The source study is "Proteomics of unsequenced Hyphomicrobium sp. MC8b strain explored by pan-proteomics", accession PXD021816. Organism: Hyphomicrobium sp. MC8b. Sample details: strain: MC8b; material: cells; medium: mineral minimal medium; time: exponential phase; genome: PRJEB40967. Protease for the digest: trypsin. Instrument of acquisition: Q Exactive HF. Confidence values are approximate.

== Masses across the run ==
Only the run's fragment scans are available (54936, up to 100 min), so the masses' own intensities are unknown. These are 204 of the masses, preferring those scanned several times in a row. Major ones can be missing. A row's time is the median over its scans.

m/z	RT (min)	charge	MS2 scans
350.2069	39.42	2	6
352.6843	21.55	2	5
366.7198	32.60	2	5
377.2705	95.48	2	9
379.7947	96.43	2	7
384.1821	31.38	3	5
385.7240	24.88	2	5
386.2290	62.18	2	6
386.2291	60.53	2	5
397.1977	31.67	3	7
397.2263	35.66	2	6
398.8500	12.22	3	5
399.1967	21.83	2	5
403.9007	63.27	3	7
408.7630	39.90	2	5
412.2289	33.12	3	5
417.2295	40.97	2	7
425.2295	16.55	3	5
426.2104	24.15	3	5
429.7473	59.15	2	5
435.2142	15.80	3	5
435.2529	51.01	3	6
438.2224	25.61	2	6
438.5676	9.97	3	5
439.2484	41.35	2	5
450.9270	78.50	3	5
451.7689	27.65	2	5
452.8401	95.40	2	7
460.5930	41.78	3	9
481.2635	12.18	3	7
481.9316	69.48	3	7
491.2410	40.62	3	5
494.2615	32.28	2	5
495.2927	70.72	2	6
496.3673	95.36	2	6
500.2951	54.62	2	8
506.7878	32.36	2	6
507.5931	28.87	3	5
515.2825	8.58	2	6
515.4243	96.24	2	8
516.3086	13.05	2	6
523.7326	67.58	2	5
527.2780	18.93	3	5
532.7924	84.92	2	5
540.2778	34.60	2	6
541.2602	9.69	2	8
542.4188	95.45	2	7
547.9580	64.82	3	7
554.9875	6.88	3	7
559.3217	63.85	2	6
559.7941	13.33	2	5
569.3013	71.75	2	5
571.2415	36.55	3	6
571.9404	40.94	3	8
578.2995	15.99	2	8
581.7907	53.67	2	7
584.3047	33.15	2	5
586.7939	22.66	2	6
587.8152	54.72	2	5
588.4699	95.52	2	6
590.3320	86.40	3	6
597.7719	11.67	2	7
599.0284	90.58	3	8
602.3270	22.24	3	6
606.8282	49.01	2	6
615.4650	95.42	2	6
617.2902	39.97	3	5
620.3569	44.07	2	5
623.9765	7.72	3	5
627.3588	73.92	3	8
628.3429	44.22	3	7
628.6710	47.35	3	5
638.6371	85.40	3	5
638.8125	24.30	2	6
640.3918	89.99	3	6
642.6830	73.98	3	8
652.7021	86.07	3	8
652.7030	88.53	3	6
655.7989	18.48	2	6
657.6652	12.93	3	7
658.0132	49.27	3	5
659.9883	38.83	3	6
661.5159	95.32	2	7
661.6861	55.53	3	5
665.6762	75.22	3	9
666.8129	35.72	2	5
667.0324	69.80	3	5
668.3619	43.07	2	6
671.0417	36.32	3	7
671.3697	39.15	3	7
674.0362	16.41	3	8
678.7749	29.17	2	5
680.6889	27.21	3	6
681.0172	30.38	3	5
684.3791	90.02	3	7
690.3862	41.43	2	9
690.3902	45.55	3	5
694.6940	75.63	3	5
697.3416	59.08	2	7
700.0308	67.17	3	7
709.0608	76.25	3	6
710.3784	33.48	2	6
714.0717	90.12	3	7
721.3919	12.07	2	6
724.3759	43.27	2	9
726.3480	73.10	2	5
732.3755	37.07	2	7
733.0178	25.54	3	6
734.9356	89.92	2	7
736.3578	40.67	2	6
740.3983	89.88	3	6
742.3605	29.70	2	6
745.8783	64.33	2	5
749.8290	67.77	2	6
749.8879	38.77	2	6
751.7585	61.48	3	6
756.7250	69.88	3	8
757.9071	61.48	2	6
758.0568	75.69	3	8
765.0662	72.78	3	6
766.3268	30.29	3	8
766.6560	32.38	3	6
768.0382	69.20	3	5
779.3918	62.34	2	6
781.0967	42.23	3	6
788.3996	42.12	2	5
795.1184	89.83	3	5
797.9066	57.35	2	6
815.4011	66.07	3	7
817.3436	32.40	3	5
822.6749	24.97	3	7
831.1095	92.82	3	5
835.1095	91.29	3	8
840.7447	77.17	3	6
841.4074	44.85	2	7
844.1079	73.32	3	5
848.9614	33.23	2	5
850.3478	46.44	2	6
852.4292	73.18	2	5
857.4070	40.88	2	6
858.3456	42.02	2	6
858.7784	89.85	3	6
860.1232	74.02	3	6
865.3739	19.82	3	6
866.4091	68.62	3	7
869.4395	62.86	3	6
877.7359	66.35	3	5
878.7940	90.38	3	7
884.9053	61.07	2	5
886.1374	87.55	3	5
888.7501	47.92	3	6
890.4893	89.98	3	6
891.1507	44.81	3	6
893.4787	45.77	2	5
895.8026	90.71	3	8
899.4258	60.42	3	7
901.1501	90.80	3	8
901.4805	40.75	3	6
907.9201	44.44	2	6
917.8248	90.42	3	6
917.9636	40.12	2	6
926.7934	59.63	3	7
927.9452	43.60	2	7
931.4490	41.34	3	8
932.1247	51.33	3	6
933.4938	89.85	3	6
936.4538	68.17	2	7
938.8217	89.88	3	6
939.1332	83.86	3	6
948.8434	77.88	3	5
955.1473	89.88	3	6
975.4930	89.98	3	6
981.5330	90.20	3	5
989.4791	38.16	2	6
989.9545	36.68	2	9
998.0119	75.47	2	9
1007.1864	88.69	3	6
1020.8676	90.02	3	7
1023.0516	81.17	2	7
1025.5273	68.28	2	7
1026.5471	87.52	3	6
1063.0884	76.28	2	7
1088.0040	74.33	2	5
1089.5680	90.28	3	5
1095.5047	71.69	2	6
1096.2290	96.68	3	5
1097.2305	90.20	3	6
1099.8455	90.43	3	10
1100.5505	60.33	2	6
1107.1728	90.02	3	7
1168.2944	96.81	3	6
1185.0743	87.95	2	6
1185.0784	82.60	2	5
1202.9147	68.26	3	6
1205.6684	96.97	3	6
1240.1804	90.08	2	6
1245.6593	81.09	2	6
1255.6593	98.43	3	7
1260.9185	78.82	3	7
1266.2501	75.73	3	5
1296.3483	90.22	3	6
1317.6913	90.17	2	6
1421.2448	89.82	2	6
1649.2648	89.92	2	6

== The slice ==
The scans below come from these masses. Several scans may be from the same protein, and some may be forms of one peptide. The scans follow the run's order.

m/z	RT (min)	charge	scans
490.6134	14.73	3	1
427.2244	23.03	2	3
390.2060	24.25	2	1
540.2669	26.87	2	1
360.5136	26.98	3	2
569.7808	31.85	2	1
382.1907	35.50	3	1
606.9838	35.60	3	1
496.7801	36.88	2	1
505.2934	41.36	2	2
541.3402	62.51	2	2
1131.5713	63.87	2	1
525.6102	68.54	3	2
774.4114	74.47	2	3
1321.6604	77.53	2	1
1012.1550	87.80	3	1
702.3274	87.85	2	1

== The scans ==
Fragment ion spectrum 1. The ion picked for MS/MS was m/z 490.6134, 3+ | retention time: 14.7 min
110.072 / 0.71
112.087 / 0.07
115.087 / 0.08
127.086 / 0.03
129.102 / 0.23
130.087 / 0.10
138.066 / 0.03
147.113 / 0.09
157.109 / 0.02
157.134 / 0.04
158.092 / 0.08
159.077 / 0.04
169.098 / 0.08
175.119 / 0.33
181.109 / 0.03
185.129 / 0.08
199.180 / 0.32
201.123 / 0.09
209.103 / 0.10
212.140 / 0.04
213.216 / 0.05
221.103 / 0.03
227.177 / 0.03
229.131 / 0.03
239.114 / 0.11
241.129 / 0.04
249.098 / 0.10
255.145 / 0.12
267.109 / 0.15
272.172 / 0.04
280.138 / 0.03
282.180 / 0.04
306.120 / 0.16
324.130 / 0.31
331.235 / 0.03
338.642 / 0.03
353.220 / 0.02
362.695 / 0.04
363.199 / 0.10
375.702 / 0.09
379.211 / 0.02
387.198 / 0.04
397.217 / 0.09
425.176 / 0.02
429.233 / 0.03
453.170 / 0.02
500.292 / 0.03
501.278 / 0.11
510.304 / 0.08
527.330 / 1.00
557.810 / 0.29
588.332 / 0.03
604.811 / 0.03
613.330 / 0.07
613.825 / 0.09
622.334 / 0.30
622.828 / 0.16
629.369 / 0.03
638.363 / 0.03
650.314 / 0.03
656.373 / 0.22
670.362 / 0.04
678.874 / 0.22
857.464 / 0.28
First choice: LIETRPMKGTAPR (prob. 99%)
Protein: Probable branched-chain-amino-acid aminotransferase (SAMN04488557_2902, A0A1I7NQQ0, Hyphomicrobium facile)
Peak assignments:
ion	m/z
immonium R-NH3	112.087
y1-H2O	157.109
y1-NH3	158.092
y1	175.119
a2	199.180
b2	227.177
y2-NH3	255.145
y2	272.172
internal ETR	387.198
y8++	429.233
y5	501.278
y10++	557.810
y11-H2O++	613.330
y11-NH3++	613.825
y11++	622.334
y6	629.369
y12-NH3++	670.362
y12++	678.874
y8	857.464

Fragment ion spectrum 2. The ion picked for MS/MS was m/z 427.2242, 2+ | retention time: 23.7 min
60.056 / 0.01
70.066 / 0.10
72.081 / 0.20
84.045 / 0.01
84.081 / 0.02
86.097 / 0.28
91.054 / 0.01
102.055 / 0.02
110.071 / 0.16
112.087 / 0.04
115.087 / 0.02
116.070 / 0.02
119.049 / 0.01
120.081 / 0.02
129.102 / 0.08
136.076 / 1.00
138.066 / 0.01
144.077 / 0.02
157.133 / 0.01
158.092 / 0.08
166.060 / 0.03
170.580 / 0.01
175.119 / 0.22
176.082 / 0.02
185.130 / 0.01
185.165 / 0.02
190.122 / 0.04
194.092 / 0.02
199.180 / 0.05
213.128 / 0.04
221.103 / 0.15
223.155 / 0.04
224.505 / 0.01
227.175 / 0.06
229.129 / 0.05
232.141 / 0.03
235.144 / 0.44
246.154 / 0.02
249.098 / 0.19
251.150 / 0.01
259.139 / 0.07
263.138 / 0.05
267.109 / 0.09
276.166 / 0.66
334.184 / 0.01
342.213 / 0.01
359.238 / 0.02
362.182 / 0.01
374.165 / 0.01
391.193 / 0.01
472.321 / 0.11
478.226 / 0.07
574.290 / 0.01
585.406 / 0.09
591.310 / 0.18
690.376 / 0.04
First choice: YVISDTR (prob. 99%)
Protein: Probable branched-chain-amino-acid aminotransferase (SAMN04488557_2902, A0A1I7NQQ0, Hyphomicrobium facile)
Peak assignments:
ion	m/z
immonium V	72.081
immonium L/I	86.097
immonium R-NH3	112.087
immonium Y	136.076
y1-NH3	158.092
y1	175.119
a2	235.144
y2-NH3	259.139
b2	263.138
y2	276.166
y3-NH3	374.165
y3	391.193
y4	478.226
y5	591.310
y6	690.376

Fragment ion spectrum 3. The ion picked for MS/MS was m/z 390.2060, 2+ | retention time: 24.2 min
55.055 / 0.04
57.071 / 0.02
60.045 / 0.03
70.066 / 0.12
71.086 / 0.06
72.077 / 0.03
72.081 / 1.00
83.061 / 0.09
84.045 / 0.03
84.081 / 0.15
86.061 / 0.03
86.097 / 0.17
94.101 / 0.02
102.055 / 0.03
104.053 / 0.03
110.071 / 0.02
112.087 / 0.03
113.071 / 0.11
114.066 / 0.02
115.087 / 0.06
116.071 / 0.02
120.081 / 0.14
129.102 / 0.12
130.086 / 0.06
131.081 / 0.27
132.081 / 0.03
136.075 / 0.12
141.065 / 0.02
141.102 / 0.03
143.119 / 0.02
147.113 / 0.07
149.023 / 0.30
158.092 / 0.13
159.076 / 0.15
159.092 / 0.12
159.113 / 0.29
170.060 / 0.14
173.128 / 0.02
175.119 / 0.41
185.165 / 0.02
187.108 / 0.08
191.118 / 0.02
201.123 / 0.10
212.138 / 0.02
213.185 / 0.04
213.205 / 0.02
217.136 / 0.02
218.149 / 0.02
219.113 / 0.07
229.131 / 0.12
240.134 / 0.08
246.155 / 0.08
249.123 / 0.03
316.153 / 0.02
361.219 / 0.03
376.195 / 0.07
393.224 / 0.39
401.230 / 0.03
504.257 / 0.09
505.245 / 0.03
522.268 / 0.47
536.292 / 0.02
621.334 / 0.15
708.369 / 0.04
First choice: ASVEFAR (prob. 99%)
Protein: 4-hydroxy-tetrahydrodipicolinate reductase (dapB, A0A1I7NSU6, Hyphomicrobium facile)
Peak assignments:
ion	m/z
immonium S	60.045
immonium V	72.081
immonium E-H2O	84.045
immonium E	102.055
immonium R-NH3	112.087
immonium F	120.081
a2	131.081
b2-H2O	141.065
y1-NH3	158.092
b2	159.076
internal SV-CO	159.113
y1	175.119
internal SV	187.108
internal FA-CO	191.118
internal FA	219.113
y2-NH3	229.131
b3-H2O	240.134
y2	246.155
internal SVE	316.153
y3-NH3	376.195
y3	393.224
y4-H2O	504.257
y4-NH3	505.245
y4	522.268
y5	621.334
y6	708.369

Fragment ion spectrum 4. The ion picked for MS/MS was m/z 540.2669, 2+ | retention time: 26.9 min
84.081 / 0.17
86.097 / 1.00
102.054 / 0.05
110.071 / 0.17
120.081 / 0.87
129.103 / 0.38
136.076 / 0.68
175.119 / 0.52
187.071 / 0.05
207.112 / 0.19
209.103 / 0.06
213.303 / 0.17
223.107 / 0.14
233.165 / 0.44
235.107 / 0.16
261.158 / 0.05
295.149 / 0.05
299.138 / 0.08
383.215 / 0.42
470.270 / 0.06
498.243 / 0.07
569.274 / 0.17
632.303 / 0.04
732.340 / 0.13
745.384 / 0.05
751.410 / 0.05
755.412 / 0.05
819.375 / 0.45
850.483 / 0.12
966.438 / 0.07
First choice: IFSYADAHR (prob. 99%)
Protein: catalase (SAMN04488557_0766, A0A1I7MYH2, Hyphomicrobium facile)
Peak assignments:
ion	m/z
immonium L/I	86.097
immonium H	110.071
immonium F	120.081
immonium Y	136.076
y1	175.119
internal AD	187.071
internal FS-CO	207.112
internal AH	209.103
a2	233.165
internal FS	235.107
b2	261.158
y2-NH3	295.149
y3	383.215
y4	498.243
y5	569.274
y6	732.340
y7	819.375
y8	966.438

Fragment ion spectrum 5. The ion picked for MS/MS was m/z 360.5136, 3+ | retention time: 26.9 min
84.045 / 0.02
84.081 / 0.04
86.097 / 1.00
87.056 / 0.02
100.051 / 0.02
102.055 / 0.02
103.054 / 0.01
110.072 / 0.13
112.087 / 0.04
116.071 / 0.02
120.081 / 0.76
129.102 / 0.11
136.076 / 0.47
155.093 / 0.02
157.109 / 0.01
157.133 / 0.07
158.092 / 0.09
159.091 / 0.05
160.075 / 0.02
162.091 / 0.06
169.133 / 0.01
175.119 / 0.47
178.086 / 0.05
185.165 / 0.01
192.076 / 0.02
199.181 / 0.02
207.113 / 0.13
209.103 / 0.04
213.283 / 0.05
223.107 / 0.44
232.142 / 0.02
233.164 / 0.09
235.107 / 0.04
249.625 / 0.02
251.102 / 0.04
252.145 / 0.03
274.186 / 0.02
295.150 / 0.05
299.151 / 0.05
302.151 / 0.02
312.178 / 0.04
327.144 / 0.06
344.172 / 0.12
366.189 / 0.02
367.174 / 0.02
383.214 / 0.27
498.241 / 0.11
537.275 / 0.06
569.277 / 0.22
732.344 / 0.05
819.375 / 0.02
The same neutral mass as scan 4, in a different charge state and at about the same time. The peaks in common include scan 4's y1, y3, y4, y5, y6 and y7.
First choice: IFSYADAHR (prob. 99%)
Protein: catalase (SAMN04488557_0766, A0A1I7MYH2, Hyphomicrobium facile)
Peak assignments:
ion	m/z
immonium L/I	86.097
immonium H	110.072
immonium R-NH3	112.087
immonium F	120.081
immonium Y	136.076
y1-H2O	157.109
y1-NH3	158.092
y1	175.119
internal FS-CO	207.113
internal AH	209.103
internal SY-CO	223.107
a2	233.164
internal FS	235.107
y4++	249.625
internal SY	251.102
y2-NH3	295.150
y2	312.178
y3-NH3	366.189
y3	383.214
y4	498.241
y5	569.277
y6	732.344
y7	819.375

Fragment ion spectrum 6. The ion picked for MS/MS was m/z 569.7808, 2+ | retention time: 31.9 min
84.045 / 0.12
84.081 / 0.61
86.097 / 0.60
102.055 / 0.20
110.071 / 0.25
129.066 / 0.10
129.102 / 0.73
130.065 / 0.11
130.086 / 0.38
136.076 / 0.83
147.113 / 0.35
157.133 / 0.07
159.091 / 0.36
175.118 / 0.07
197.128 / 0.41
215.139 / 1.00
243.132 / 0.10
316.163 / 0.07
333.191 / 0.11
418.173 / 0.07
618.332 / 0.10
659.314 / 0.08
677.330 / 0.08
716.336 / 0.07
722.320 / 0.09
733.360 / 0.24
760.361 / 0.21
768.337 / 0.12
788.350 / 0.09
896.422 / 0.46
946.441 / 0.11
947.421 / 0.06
First choice: ELYDREWK (prob. 99%)
Protein: Probable branched-chain-amino-acid aminotransferase (SAMN04488557_2902, A0A1I7NQQ0, Hyphomicrobium facile)
Peak assignments:
ion	m/z
immonium E-H2O	84.045
immonium K-NH3	84.081
immonium L/I	86.097
a1	102.055
y1-H2O	129.102
y1-NH3	130.086
immonium Y	136.076
y1	147.113
immonium W	159.091
a2	215.139
b2	243.132
y2-NH3	316.163
y2	333.191
y4	618.332
b5-H2O	659.314
b5	677.330
y5-NH3	716.336
y5	733.360
b6-H2O	788.350
y6	896.422

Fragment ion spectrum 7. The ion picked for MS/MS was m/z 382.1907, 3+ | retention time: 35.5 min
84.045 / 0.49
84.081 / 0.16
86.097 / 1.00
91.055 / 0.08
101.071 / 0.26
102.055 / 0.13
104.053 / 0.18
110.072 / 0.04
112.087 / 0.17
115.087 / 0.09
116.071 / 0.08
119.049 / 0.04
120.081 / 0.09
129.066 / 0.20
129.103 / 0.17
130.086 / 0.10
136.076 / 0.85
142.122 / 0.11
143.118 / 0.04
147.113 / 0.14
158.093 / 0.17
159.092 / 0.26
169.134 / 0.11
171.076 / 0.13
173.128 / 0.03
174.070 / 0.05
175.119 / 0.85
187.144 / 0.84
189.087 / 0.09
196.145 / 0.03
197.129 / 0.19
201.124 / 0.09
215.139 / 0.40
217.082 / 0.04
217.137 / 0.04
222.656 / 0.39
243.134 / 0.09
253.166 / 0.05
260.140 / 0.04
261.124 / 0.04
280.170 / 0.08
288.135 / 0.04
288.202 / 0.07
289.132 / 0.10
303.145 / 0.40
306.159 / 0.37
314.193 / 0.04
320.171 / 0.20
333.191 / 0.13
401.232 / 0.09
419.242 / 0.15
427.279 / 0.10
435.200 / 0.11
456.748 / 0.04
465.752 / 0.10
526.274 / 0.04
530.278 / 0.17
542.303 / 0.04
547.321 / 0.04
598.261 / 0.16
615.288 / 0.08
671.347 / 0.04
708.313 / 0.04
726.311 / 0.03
First choice: YRYDQLMR (prob. 99%)
Protein: NADH-quinone oxidoreductase subunit H (nuoH, N0B1V4, Hyphomicrobium denitrificans)
Peak assignments:
ion	m/z
immonium Q-NH3	84.045
immonium L/I	86.097
immonium Q	101.071
immonium M	104.053
immonium R-NH3	112.087
immonium Y	136.076
y1-NH3	158.093
y1	175.119
y2-NH3	289.132
b2-NH3	303.145
y2	306.159
b2	320.171
y3-H2O	401.232
y3	419.242
internal RYD	435.200
y4-NH3	530.278
b4	598.261
b5-H2O	708.313

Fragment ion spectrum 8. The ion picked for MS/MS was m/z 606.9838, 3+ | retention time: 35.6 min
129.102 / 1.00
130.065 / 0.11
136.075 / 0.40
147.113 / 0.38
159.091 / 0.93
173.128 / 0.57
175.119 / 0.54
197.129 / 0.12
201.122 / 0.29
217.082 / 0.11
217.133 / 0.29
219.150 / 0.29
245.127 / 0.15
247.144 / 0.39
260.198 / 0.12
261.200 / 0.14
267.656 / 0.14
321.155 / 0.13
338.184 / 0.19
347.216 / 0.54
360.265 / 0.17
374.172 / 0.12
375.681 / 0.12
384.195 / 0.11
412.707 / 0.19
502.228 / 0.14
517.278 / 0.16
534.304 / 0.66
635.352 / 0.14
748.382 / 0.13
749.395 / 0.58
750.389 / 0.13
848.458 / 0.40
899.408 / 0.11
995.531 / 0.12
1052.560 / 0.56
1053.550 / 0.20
First choice: KPFEQHGFVNTPVYR (prob. 99%)
Protein: Cystathionine beta-lyase (SAMN04488557_1462, A0A1I7NBE9, Hyphomicrobium facile)
Peak assignments:
ion	m/z
immonium Y	136.075
y1	175.119
internal PV	197.129
internal PF-CO	217.133
internal FV-CO	219.150
internal PF	245.127
internal FV	247.144
y4++	267.656
y2-NH3	321.155
y2	338.184
internal PFE	374.172
b6-NH3++	375.681
b6++	384.195
b7++	412.707
internal PFEQ	502.228
y4-NH3	517.278
y4	534.304
y5	635.352
y6	749.395
y7	848.458
y8	995.531
y9	1052.560

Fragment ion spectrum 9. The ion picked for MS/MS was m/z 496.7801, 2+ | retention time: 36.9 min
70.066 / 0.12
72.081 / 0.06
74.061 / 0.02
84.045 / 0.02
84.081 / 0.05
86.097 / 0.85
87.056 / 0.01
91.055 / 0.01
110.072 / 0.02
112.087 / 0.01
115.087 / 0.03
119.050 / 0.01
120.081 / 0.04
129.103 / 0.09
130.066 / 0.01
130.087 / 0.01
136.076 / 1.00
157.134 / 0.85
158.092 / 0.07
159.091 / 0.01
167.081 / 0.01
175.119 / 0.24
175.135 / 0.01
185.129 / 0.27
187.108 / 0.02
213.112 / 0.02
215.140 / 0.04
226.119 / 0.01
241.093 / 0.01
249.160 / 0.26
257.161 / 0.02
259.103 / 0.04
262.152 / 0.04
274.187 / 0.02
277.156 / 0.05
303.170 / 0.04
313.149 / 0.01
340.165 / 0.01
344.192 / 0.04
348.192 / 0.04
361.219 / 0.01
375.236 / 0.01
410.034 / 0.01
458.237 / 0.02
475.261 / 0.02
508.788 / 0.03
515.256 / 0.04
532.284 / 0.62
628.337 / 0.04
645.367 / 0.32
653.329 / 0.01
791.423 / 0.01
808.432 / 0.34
First choice: AIYLGNSVR (prob. 99%)
Protein: Probable branched-chain-amino-acid aminotransferase (SAMN04488557_2902, A0A1I7NQQ0, Hyphomicrobium facile)
Peak assignments:
ion	m/z
immonium V	72.081
immonium L/I	86.097
immonium N	87.056
immonium R-NH3	112.087
immonium Y	136.076
a2	157.134
y1-NH3	158.092
y1	175.119
b2	185.129
internal SV	187.108
internal GNS-H2O	241.093
internal IY-CO	249.160
y2-NH3	257.161
internal GNS	259.103
y2	274.187
internal IY	277.156
y3-NH3	344.192
b3	348.192
y3	361.219
y4-NH3	458.237
y4	475.261
y5-NH3	515.256
y5	532.284
y6-NH3	628.337
y6	645.367
y7	808.432

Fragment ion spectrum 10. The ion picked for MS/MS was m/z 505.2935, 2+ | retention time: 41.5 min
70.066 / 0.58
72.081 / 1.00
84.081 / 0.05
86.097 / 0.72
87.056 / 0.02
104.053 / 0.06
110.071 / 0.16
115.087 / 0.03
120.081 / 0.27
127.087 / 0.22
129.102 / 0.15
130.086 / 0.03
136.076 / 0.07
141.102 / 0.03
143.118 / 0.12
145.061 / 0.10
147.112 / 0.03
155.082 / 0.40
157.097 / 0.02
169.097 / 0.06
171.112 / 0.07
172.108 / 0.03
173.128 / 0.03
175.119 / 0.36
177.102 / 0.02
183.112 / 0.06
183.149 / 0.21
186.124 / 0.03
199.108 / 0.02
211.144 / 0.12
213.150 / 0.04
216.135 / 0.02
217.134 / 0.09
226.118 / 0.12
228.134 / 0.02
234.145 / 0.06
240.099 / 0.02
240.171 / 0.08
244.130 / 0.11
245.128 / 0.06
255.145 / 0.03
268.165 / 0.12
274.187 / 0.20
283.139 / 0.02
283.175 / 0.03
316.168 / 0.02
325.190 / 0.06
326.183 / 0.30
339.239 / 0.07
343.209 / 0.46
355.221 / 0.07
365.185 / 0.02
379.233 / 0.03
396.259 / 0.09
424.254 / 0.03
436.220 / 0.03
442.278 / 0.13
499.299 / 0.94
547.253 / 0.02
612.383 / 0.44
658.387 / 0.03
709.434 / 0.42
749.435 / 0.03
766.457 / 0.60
First choice: SGVGPLGVPAR (prob. 99%)
Protein: NADH:ubiquinone oxidoreductase subunit (SAMN04488557_1936, A0A1I7NF99, Hyphomicrobium facile)
Peak assignments:
ion	m/z
immonium P	70.066
immonium V	72.081
immonium L/I	86.097
internal GP-CO	127.087
internal GV-CO	129.102
internal PA-CO	141.102
internal LG-CO	143.118
b2	145.061
internal GP	155.082
internal GV	157.097
internal PA	169.097
internal LG	171.112
y1	175.119
internal PL-CO	183.149
internal PL	211.144
a3	216.135
b3-H2O	226.118
b3	244.130
internal GPL	268.165
b4-H2O	283.139
y3-NH3	326.183
y3	343.209
y7++	355.221
y4	442.278
y5	499.299
y6	612.383
y7	709.434
y8-NH3	749.435
y8	766.457

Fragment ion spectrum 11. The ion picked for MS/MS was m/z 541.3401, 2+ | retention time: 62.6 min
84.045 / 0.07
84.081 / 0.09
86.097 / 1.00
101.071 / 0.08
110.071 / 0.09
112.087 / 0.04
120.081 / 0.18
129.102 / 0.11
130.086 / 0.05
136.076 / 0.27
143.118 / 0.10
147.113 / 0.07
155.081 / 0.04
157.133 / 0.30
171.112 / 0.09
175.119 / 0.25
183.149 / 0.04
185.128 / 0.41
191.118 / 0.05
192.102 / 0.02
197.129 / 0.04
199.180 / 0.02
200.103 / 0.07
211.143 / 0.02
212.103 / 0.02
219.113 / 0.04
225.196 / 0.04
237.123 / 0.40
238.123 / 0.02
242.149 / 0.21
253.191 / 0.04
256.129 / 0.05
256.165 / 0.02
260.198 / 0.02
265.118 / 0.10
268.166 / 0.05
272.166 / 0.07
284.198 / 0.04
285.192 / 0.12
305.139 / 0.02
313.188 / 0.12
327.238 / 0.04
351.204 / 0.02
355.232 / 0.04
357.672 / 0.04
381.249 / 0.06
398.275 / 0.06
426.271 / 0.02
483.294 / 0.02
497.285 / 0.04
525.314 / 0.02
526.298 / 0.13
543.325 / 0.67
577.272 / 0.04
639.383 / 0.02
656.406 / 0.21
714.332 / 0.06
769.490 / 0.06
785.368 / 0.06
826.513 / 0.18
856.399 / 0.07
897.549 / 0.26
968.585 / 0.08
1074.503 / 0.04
First choice: LAAGLLPGTLR (prob. 99%)
Protein: Probable branched-chain-amino-acid aminotransferase (SAMN04488557_2902, A0A1I7NQQ0, Hyphomicrobium facile)
Peak assignments:
ion	m/z
immonium L/I	86.097
immonium R-NH3	112.087
internal GL-CO	143.118
internal PG	155.081
a2	157.133
internal GL	171.112
y1	175.119
internal LP-CO	183.149
b2	185.128
internal AAG	200.103
internal LP	211.143
internal AGL	242.149
internal PGT	256.129
b3	256.165
internal LPG	268.166
y5++	272.166
internal GLL	284.198
a4	285.192
b4	313.188
internal AGLL	355.232
internal GLLP	381.249
a5	398.275
b5	426.271
y5-H2O	525.314
y5-NH3	526.298
y5	543.325
y6-NH3	639.383
y6	656.406
y7	769.490
y8	826.513
y9	897.549
y10	968.585

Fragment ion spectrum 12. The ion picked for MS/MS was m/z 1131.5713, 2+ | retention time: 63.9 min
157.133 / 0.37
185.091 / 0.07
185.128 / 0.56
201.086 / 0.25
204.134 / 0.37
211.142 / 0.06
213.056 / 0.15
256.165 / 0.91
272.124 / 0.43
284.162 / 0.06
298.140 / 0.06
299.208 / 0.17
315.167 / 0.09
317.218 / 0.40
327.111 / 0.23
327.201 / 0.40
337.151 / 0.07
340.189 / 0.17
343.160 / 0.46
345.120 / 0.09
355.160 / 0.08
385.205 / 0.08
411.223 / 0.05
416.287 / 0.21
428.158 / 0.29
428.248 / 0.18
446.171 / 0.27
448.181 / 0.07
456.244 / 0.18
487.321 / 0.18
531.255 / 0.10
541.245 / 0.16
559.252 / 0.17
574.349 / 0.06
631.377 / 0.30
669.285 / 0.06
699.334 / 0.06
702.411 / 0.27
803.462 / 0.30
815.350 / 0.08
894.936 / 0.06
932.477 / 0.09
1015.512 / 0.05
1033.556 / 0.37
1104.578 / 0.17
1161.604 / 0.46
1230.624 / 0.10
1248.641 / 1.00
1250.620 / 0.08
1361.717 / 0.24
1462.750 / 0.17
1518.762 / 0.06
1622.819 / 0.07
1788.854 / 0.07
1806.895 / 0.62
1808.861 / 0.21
First choice: AIAAEPGC[Carbamidomethyl]TVSGATETPGSSVLGK selected as M+2 (prob. 90%)
Protein: 4-hydroxy-tetrahydrodipicolinate reductase (dapB, A0A1I7NSU6, Hyphomicrobium facile)
Peak assignments:
ion	m/z
a2	157.133
b2	185.128
y2	204.134
b3	256.165
internal AAE	272.124
internal AEP	298.140
y3-H2O	299.208
internal VSGA	315.167
y3	317.218
b4	327.201
internal TPGS	343.160
internal AEPG	355.160
internal IAAE	385.205
y4	416.287
a5	428.248
b5	456.244

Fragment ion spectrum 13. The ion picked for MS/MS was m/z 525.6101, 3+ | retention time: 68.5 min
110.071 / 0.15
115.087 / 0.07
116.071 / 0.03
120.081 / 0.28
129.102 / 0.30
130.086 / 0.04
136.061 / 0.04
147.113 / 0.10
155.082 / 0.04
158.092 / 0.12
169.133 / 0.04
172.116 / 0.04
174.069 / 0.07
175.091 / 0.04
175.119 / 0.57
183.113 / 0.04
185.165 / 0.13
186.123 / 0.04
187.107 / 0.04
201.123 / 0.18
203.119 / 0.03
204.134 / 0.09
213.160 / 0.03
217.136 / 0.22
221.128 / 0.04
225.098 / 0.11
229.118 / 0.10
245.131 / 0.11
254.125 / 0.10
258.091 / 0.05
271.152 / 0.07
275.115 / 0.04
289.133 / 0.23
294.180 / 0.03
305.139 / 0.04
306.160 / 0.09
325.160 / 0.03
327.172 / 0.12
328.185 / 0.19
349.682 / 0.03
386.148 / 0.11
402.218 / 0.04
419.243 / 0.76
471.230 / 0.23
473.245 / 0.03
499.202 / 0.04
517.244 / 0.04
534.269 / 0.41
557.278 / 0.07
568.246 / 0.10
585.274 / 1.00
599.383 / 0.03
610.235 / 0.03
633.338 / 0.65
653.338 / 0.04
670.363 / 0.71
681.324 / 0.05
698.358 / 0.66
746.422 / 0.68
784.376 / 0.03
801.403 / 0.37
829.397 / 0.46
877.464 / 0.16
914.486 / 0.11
First choice: NRAENLMIVDLMR (prob. 99%)
Protein: Probable branched-chain-amino-acid aminotransferase (SAMN04488557_2902, A0A1I7NQQ0, Hyphomicrobium facile)
Peak assignments:
ion	m/z
y1-NH3	158.092
y1	175.119
internal IV-CO	185.165
internal DL-CO	201.123
internal IV	213.160
internal LM-CO	217.136
internal DL	229.118
internal LM	245.131
b2-NH3	254.125
b2	271.152
y2-NH3	289.133
y2	306.160
b3-NH3	325.160
internal IVD	328.185
b6++	349.682
y3-NH3	402.218
y3	419.243
b4	471.230
y4-NH3	517.244
y4	534.269
a5	557.278
b5-NH3	568.246
b5	585.274
y5	633.338
a6	670.363
b6	698.358
y6	746.422
a7	801.403
b7	829.397
y7	877.464

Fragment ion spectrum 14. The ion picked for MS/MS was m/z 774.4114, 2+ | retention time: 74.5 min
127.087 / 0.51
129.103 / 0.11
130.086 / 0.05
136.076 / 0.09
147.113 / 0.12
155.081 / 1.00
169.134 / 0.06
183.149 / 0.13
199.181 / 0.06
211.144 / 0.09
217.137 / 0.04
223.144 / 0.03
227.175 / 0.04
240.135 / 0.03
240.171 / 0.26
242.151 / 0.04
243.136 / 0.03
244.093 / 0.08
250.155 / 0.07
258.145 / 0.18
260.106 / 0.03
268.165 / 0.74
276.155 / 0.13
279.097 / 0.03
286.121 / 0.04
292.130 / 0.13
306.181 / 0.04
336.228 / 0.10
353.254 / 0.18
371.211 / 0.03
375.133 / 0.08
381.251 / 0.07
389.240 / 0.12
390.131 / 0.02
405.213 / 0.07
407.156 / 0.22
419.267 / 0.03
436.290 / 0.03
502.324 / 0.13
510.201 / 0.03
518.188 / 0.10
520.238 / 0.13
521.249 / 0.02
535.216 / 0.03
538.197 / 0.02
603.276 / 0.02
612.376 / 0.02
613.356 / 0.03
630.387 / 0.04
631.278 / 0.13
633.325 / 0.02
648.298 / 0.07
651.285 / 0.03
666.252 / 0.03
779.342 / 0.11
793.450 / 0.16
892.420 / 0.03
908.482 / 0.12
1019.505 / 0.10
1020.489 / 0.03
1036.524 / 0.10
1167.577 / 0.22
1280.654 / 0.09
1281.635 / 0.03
First choice: GPLLMQDYQLLEK (prob. 99%)
Protein: catalase (SAMN04488557_0766, A0A1I7MYH2, Hyphomicrobium facile)
Peak assignments:
ion	m/z
a2	127.087
y1-H2O	129.103
y1-NH3	130.086
immonium Y	136.076
y1	147.113
b2	155.081
internal PL-CO	183.149
internal LL-CO	199.181
internal PL	211.144
internal LL	227.175
a3	240.171
internal QL	242.151
internal LE	243.136
internal QD	244.093
b3-H2O	250.155
y2-H2O	258.145
internal MQ	260.106
b3	268.165
y2	276.155
internal DY	279.097
internal YQ	292.130
a4	353.254
internal MQD	375.133
b4	381.251
y3	389.240
internal YQL	405.213
internal QDY	407.156
y4	502.324
internal DYQL	520.238
internal QDYQ	535.216
internal MQDY	538.197
y5-H2O	612.376
y5-NH3	613.356
y5	630.387
y6	793.450
y7	908.482
y8-NH3	1019.505
y8	1036.524
y9	1167.577
y10	1280.654

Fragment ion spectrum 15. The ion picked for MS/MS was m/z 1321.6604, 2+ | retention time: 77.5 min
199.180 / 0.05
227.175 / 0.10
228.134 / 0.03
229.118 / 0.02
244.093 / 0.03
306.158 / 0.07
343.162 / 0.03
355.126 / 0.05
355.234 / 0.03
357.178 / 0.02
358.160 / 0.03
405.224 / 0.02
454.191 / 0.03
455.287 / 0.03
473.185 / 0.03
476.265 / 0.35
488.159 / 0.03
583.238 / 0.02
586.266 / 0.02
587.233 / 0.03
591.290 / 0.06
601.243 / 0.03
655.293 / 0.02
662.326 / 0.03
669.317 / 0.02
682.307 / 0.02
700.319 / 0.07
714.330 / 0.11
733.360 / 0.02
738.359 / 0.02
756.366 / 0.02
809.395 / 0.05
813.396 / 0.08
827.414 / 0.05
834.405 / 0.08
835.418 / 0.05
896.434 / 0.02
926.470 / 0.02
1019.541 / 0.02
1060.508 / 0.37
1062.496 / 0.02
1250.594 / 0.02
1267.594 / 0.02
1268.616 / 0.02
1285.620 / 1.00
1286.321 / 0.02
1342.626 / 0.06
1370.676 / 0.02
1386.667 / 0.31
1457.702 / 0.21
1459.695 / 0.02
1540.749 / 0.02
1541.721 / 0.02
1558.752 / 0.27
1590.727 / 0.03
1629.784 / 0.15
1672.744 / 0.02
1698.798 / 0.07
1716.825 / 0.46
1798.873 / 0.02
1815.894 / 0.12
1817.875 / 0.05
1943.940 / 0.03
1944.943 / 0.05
First choice: LLLDEDGAVSATATPQPETAADAVMR (prob. 90%)
Protein: Probable branched-chain-amino-acid aminotransferase (SAMN04488557_2902, A0A1I7NQQ0, Hyphomicrobium facile)
Peak assignments:
ion	m/z
a2	199.180
b2	227.175
internal GAV	228.134
internal LD	229.118
internal DGA	244.093
y2	306.158
internal DGAV	343.162
internal ADAV	357.178
internal LDE	358.160
y3	405.224
b4	455.287
internal LDED	473.185
y4	476.265
y5	591.290
y6	662.326
y7	733.360
b7-H2O	738.359
b7	756.366
b8-H2O	809.395
b8	827.414
y8	834.405
b9	926.470
y10	1060.508
y12-H2O	1267.594
y12	1285.620
y13	1386.667
y14	1457.702
y15-H2O	1540.749
y15-NH3	1541.721
y15	1558.752
y16	1629.784
y17-H2O	1698.798
y17	1716.825
y18-NH3	1798.873
y18	1815.894
y20	1943.940
y20 13C	1944.943

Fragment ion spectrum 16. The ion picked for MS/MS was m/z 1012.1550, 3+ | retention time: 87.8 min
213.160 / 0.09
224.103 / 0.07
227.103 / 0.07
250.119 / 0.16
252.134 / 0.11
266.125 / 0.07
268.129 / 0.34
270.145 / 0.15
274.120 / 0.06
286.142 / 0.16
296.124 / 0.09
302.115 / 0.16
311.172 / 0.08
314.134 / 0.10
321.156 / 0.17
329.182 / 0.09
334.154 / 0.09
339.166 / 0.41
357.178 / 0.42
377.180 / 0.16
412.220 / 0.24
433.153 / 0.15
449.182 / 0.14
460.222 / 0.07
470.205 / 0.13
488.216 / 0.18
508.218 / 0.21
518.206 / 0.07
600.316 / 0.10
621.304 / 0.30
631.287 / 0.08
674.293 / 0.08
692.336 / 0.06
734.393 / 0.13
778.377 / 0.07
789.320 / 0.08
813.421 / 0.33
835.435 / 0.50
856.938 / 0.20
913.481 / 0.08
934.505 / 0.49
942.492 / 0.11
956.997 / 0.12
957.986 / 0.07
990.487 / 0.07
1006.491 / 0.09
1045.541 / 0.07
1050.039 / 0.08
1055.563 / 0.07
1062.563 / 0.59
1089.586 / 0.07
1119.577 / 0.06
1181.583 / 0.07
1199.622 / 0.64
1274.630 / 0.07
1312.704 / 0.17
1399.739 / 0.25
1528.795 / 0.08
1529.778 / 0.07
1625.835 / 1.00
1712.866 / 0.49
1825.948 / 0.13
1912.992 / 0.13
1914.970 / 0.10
First choice: SPTAMWDFWSLSPESLHQVTILMSDR (prob. 99%)
Protein: catalase (SAMN04488557_0766, A0A1I7MYH2, Hyphomicrobium facile)
Peak assignments:
ion	m/z
internal PE	227.103
internal PTA-H2O	252.134
internal HQ	266.125
b3-H2O	268.129
internal PTA	270.145
internal WS	274.120
b3	286.142
internal SPE-H2O	296.124
internal WD	302.115
internal SPE	314.134
a4	329.182
internal FW	334.154
b4-H2O	339.166
b4	357.178
y3	377.180
internal MWD	433.153
internal WDF	449.182
a5	460.222
b5-H2O	470.205
b5	488.216
y4	508.218
y10++	600.316
y5	621.304
b6	674.293
internal PESLHQ	692.336
y6	734.393
b7	789.320
y14++	813.421
y7	835.435
y15++	856.938
y16++	913.481
y8	934.505
y17++	956.997
prec-NH3+++	1006.491
y9-NH3	1045.541
y18++	1050.039
y9	1062.563
y10	1199.622
y11	1312.704
y12	1399.739
y13	1528.795
y14	1625.835
y15	1712.866
y16	1825.948
y17	1912.992

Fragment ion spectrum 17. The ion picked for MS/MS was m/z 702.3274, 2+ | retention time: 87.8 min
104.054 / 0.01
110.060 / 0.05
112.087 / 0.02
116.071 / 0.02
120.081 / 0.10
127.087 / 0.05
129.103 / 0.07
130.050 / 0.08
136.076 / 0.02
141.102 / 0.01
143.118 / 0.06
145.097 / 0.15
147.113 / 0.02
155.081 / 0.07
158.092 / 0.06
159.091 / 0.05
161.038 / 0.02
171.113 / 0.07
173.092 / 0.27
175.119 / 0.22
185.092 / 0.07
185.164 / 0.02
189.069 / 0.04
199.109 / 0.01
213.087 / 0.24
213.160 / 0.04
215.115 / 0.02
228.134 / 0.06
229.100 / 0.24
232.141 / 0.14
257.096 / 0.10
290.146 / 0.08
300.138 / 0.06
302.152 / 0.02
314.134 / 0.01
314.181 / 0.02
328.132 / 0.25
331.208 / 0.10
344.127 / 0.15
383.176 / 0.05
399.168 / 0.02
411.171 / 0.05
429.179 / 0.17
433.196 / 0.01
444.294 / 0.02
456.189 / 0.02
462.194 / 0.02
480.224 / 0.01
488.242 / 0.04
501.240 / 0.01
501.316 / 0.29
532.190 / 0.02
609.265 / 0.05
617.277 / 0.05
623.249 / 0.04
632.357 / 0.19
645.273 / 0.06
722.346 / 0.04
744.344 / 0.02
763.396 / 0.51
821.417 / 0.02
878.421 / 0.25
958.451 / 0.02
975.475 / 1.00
First choice: unassigned

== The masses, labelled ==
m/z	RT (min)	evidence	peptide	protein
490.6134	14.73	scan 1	LIETRPMKGTAPR	Probable branched-chain-amino-acid aminotransferase (A0A1I7NQQ0)
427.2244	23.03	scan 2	YVISDTR	Probable branched-chain-amino-acid aminotransferase (A0A1I7NQQ0)
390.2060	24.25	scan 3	ASVEFAR	dapB
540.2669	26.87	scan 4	IFSYADAHR	catalase (A0A1I7MYH2)
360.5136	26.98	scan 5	IFSYADAHR	catalase (A0A1I7MYH2)
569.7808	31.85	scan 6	ELYDREWK	Probable branched-chain-amino-acid aminotransferase (A0A1I7NQQ0)
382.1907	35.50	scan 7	YRYDQLMR	nuoH
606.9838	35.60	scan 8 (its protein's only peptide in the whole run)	KPFEQHGFVNTPVYR	Cystathionine beta-lyase (A0A1I7NBE9) (rests on one peptide)
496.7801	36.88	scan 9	AIYLGNSVR	Probable branched-chain-amino-acid aminotransferase (A0A1I7NQQ0)
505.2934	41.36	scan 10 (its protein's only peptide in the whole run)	SGVGPLGVPAR	NADH:ubiquinone oxidoreductase subunit (A0A1I7NF99) (rests on one peptide)
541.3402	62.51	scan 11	LAAGLLPGTLR	Probable branched-chain-amino-acid aminotransferase (A0A1I7NQQ0)
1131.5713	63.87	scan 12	AIAAEPGC[Carbamidomethyl]TVSGATETPGSSVLGK selected as M+2	dapB
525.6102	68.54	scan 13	NRAENLMIVDLMR	Probable branched-chain-amino-acid aminotransferase (A0A1I7NQQ0)
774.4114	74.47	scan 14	GPLLMQDYQLLEK	catalase (A0A1I7MYH2)
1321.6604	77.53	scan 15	LLLDEDGAVSATATPQPETAADAVMR	Probable branched-chain-amino-acid aminotransferase (A0A1I7NQQ0)
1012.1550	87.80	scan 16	SPTAMWDFWSLSPESLHQVTILMSDR	catalase (A0A1I7MYH2)
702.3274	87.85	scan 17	not assigned	-

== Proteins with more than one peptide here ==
- Scans 1, 2, 6, 9, 11, 13 and 15: 7 peptides of Probable branched-chain-amino-acid aminotransferase (SAMN04488557_2902, A0A1I7NQQ0, Hyphomicrobium facile). These scans cover residues 228-240, 260-272, 476-508, 524-531, 572-582 and 606-614 of its 634 residues.
- Scans 3 and 12: 2 peptides of 4-hydroxy-tetrahydrodipicolinate reductase (dapB, A0A1I7NSU6, Hyphomicrobium facile). These scans cover residues 19-42 and 79-85 of its 265 residues.
- Scans 4, 5, 14 and 16: 3 peptides of catalase (SAMN04488557_0766, A0A1I7MYH2, Hyphomicrobium facile). These scans cover residues 27-39, 156-181 and 333-341 of its 501 residues.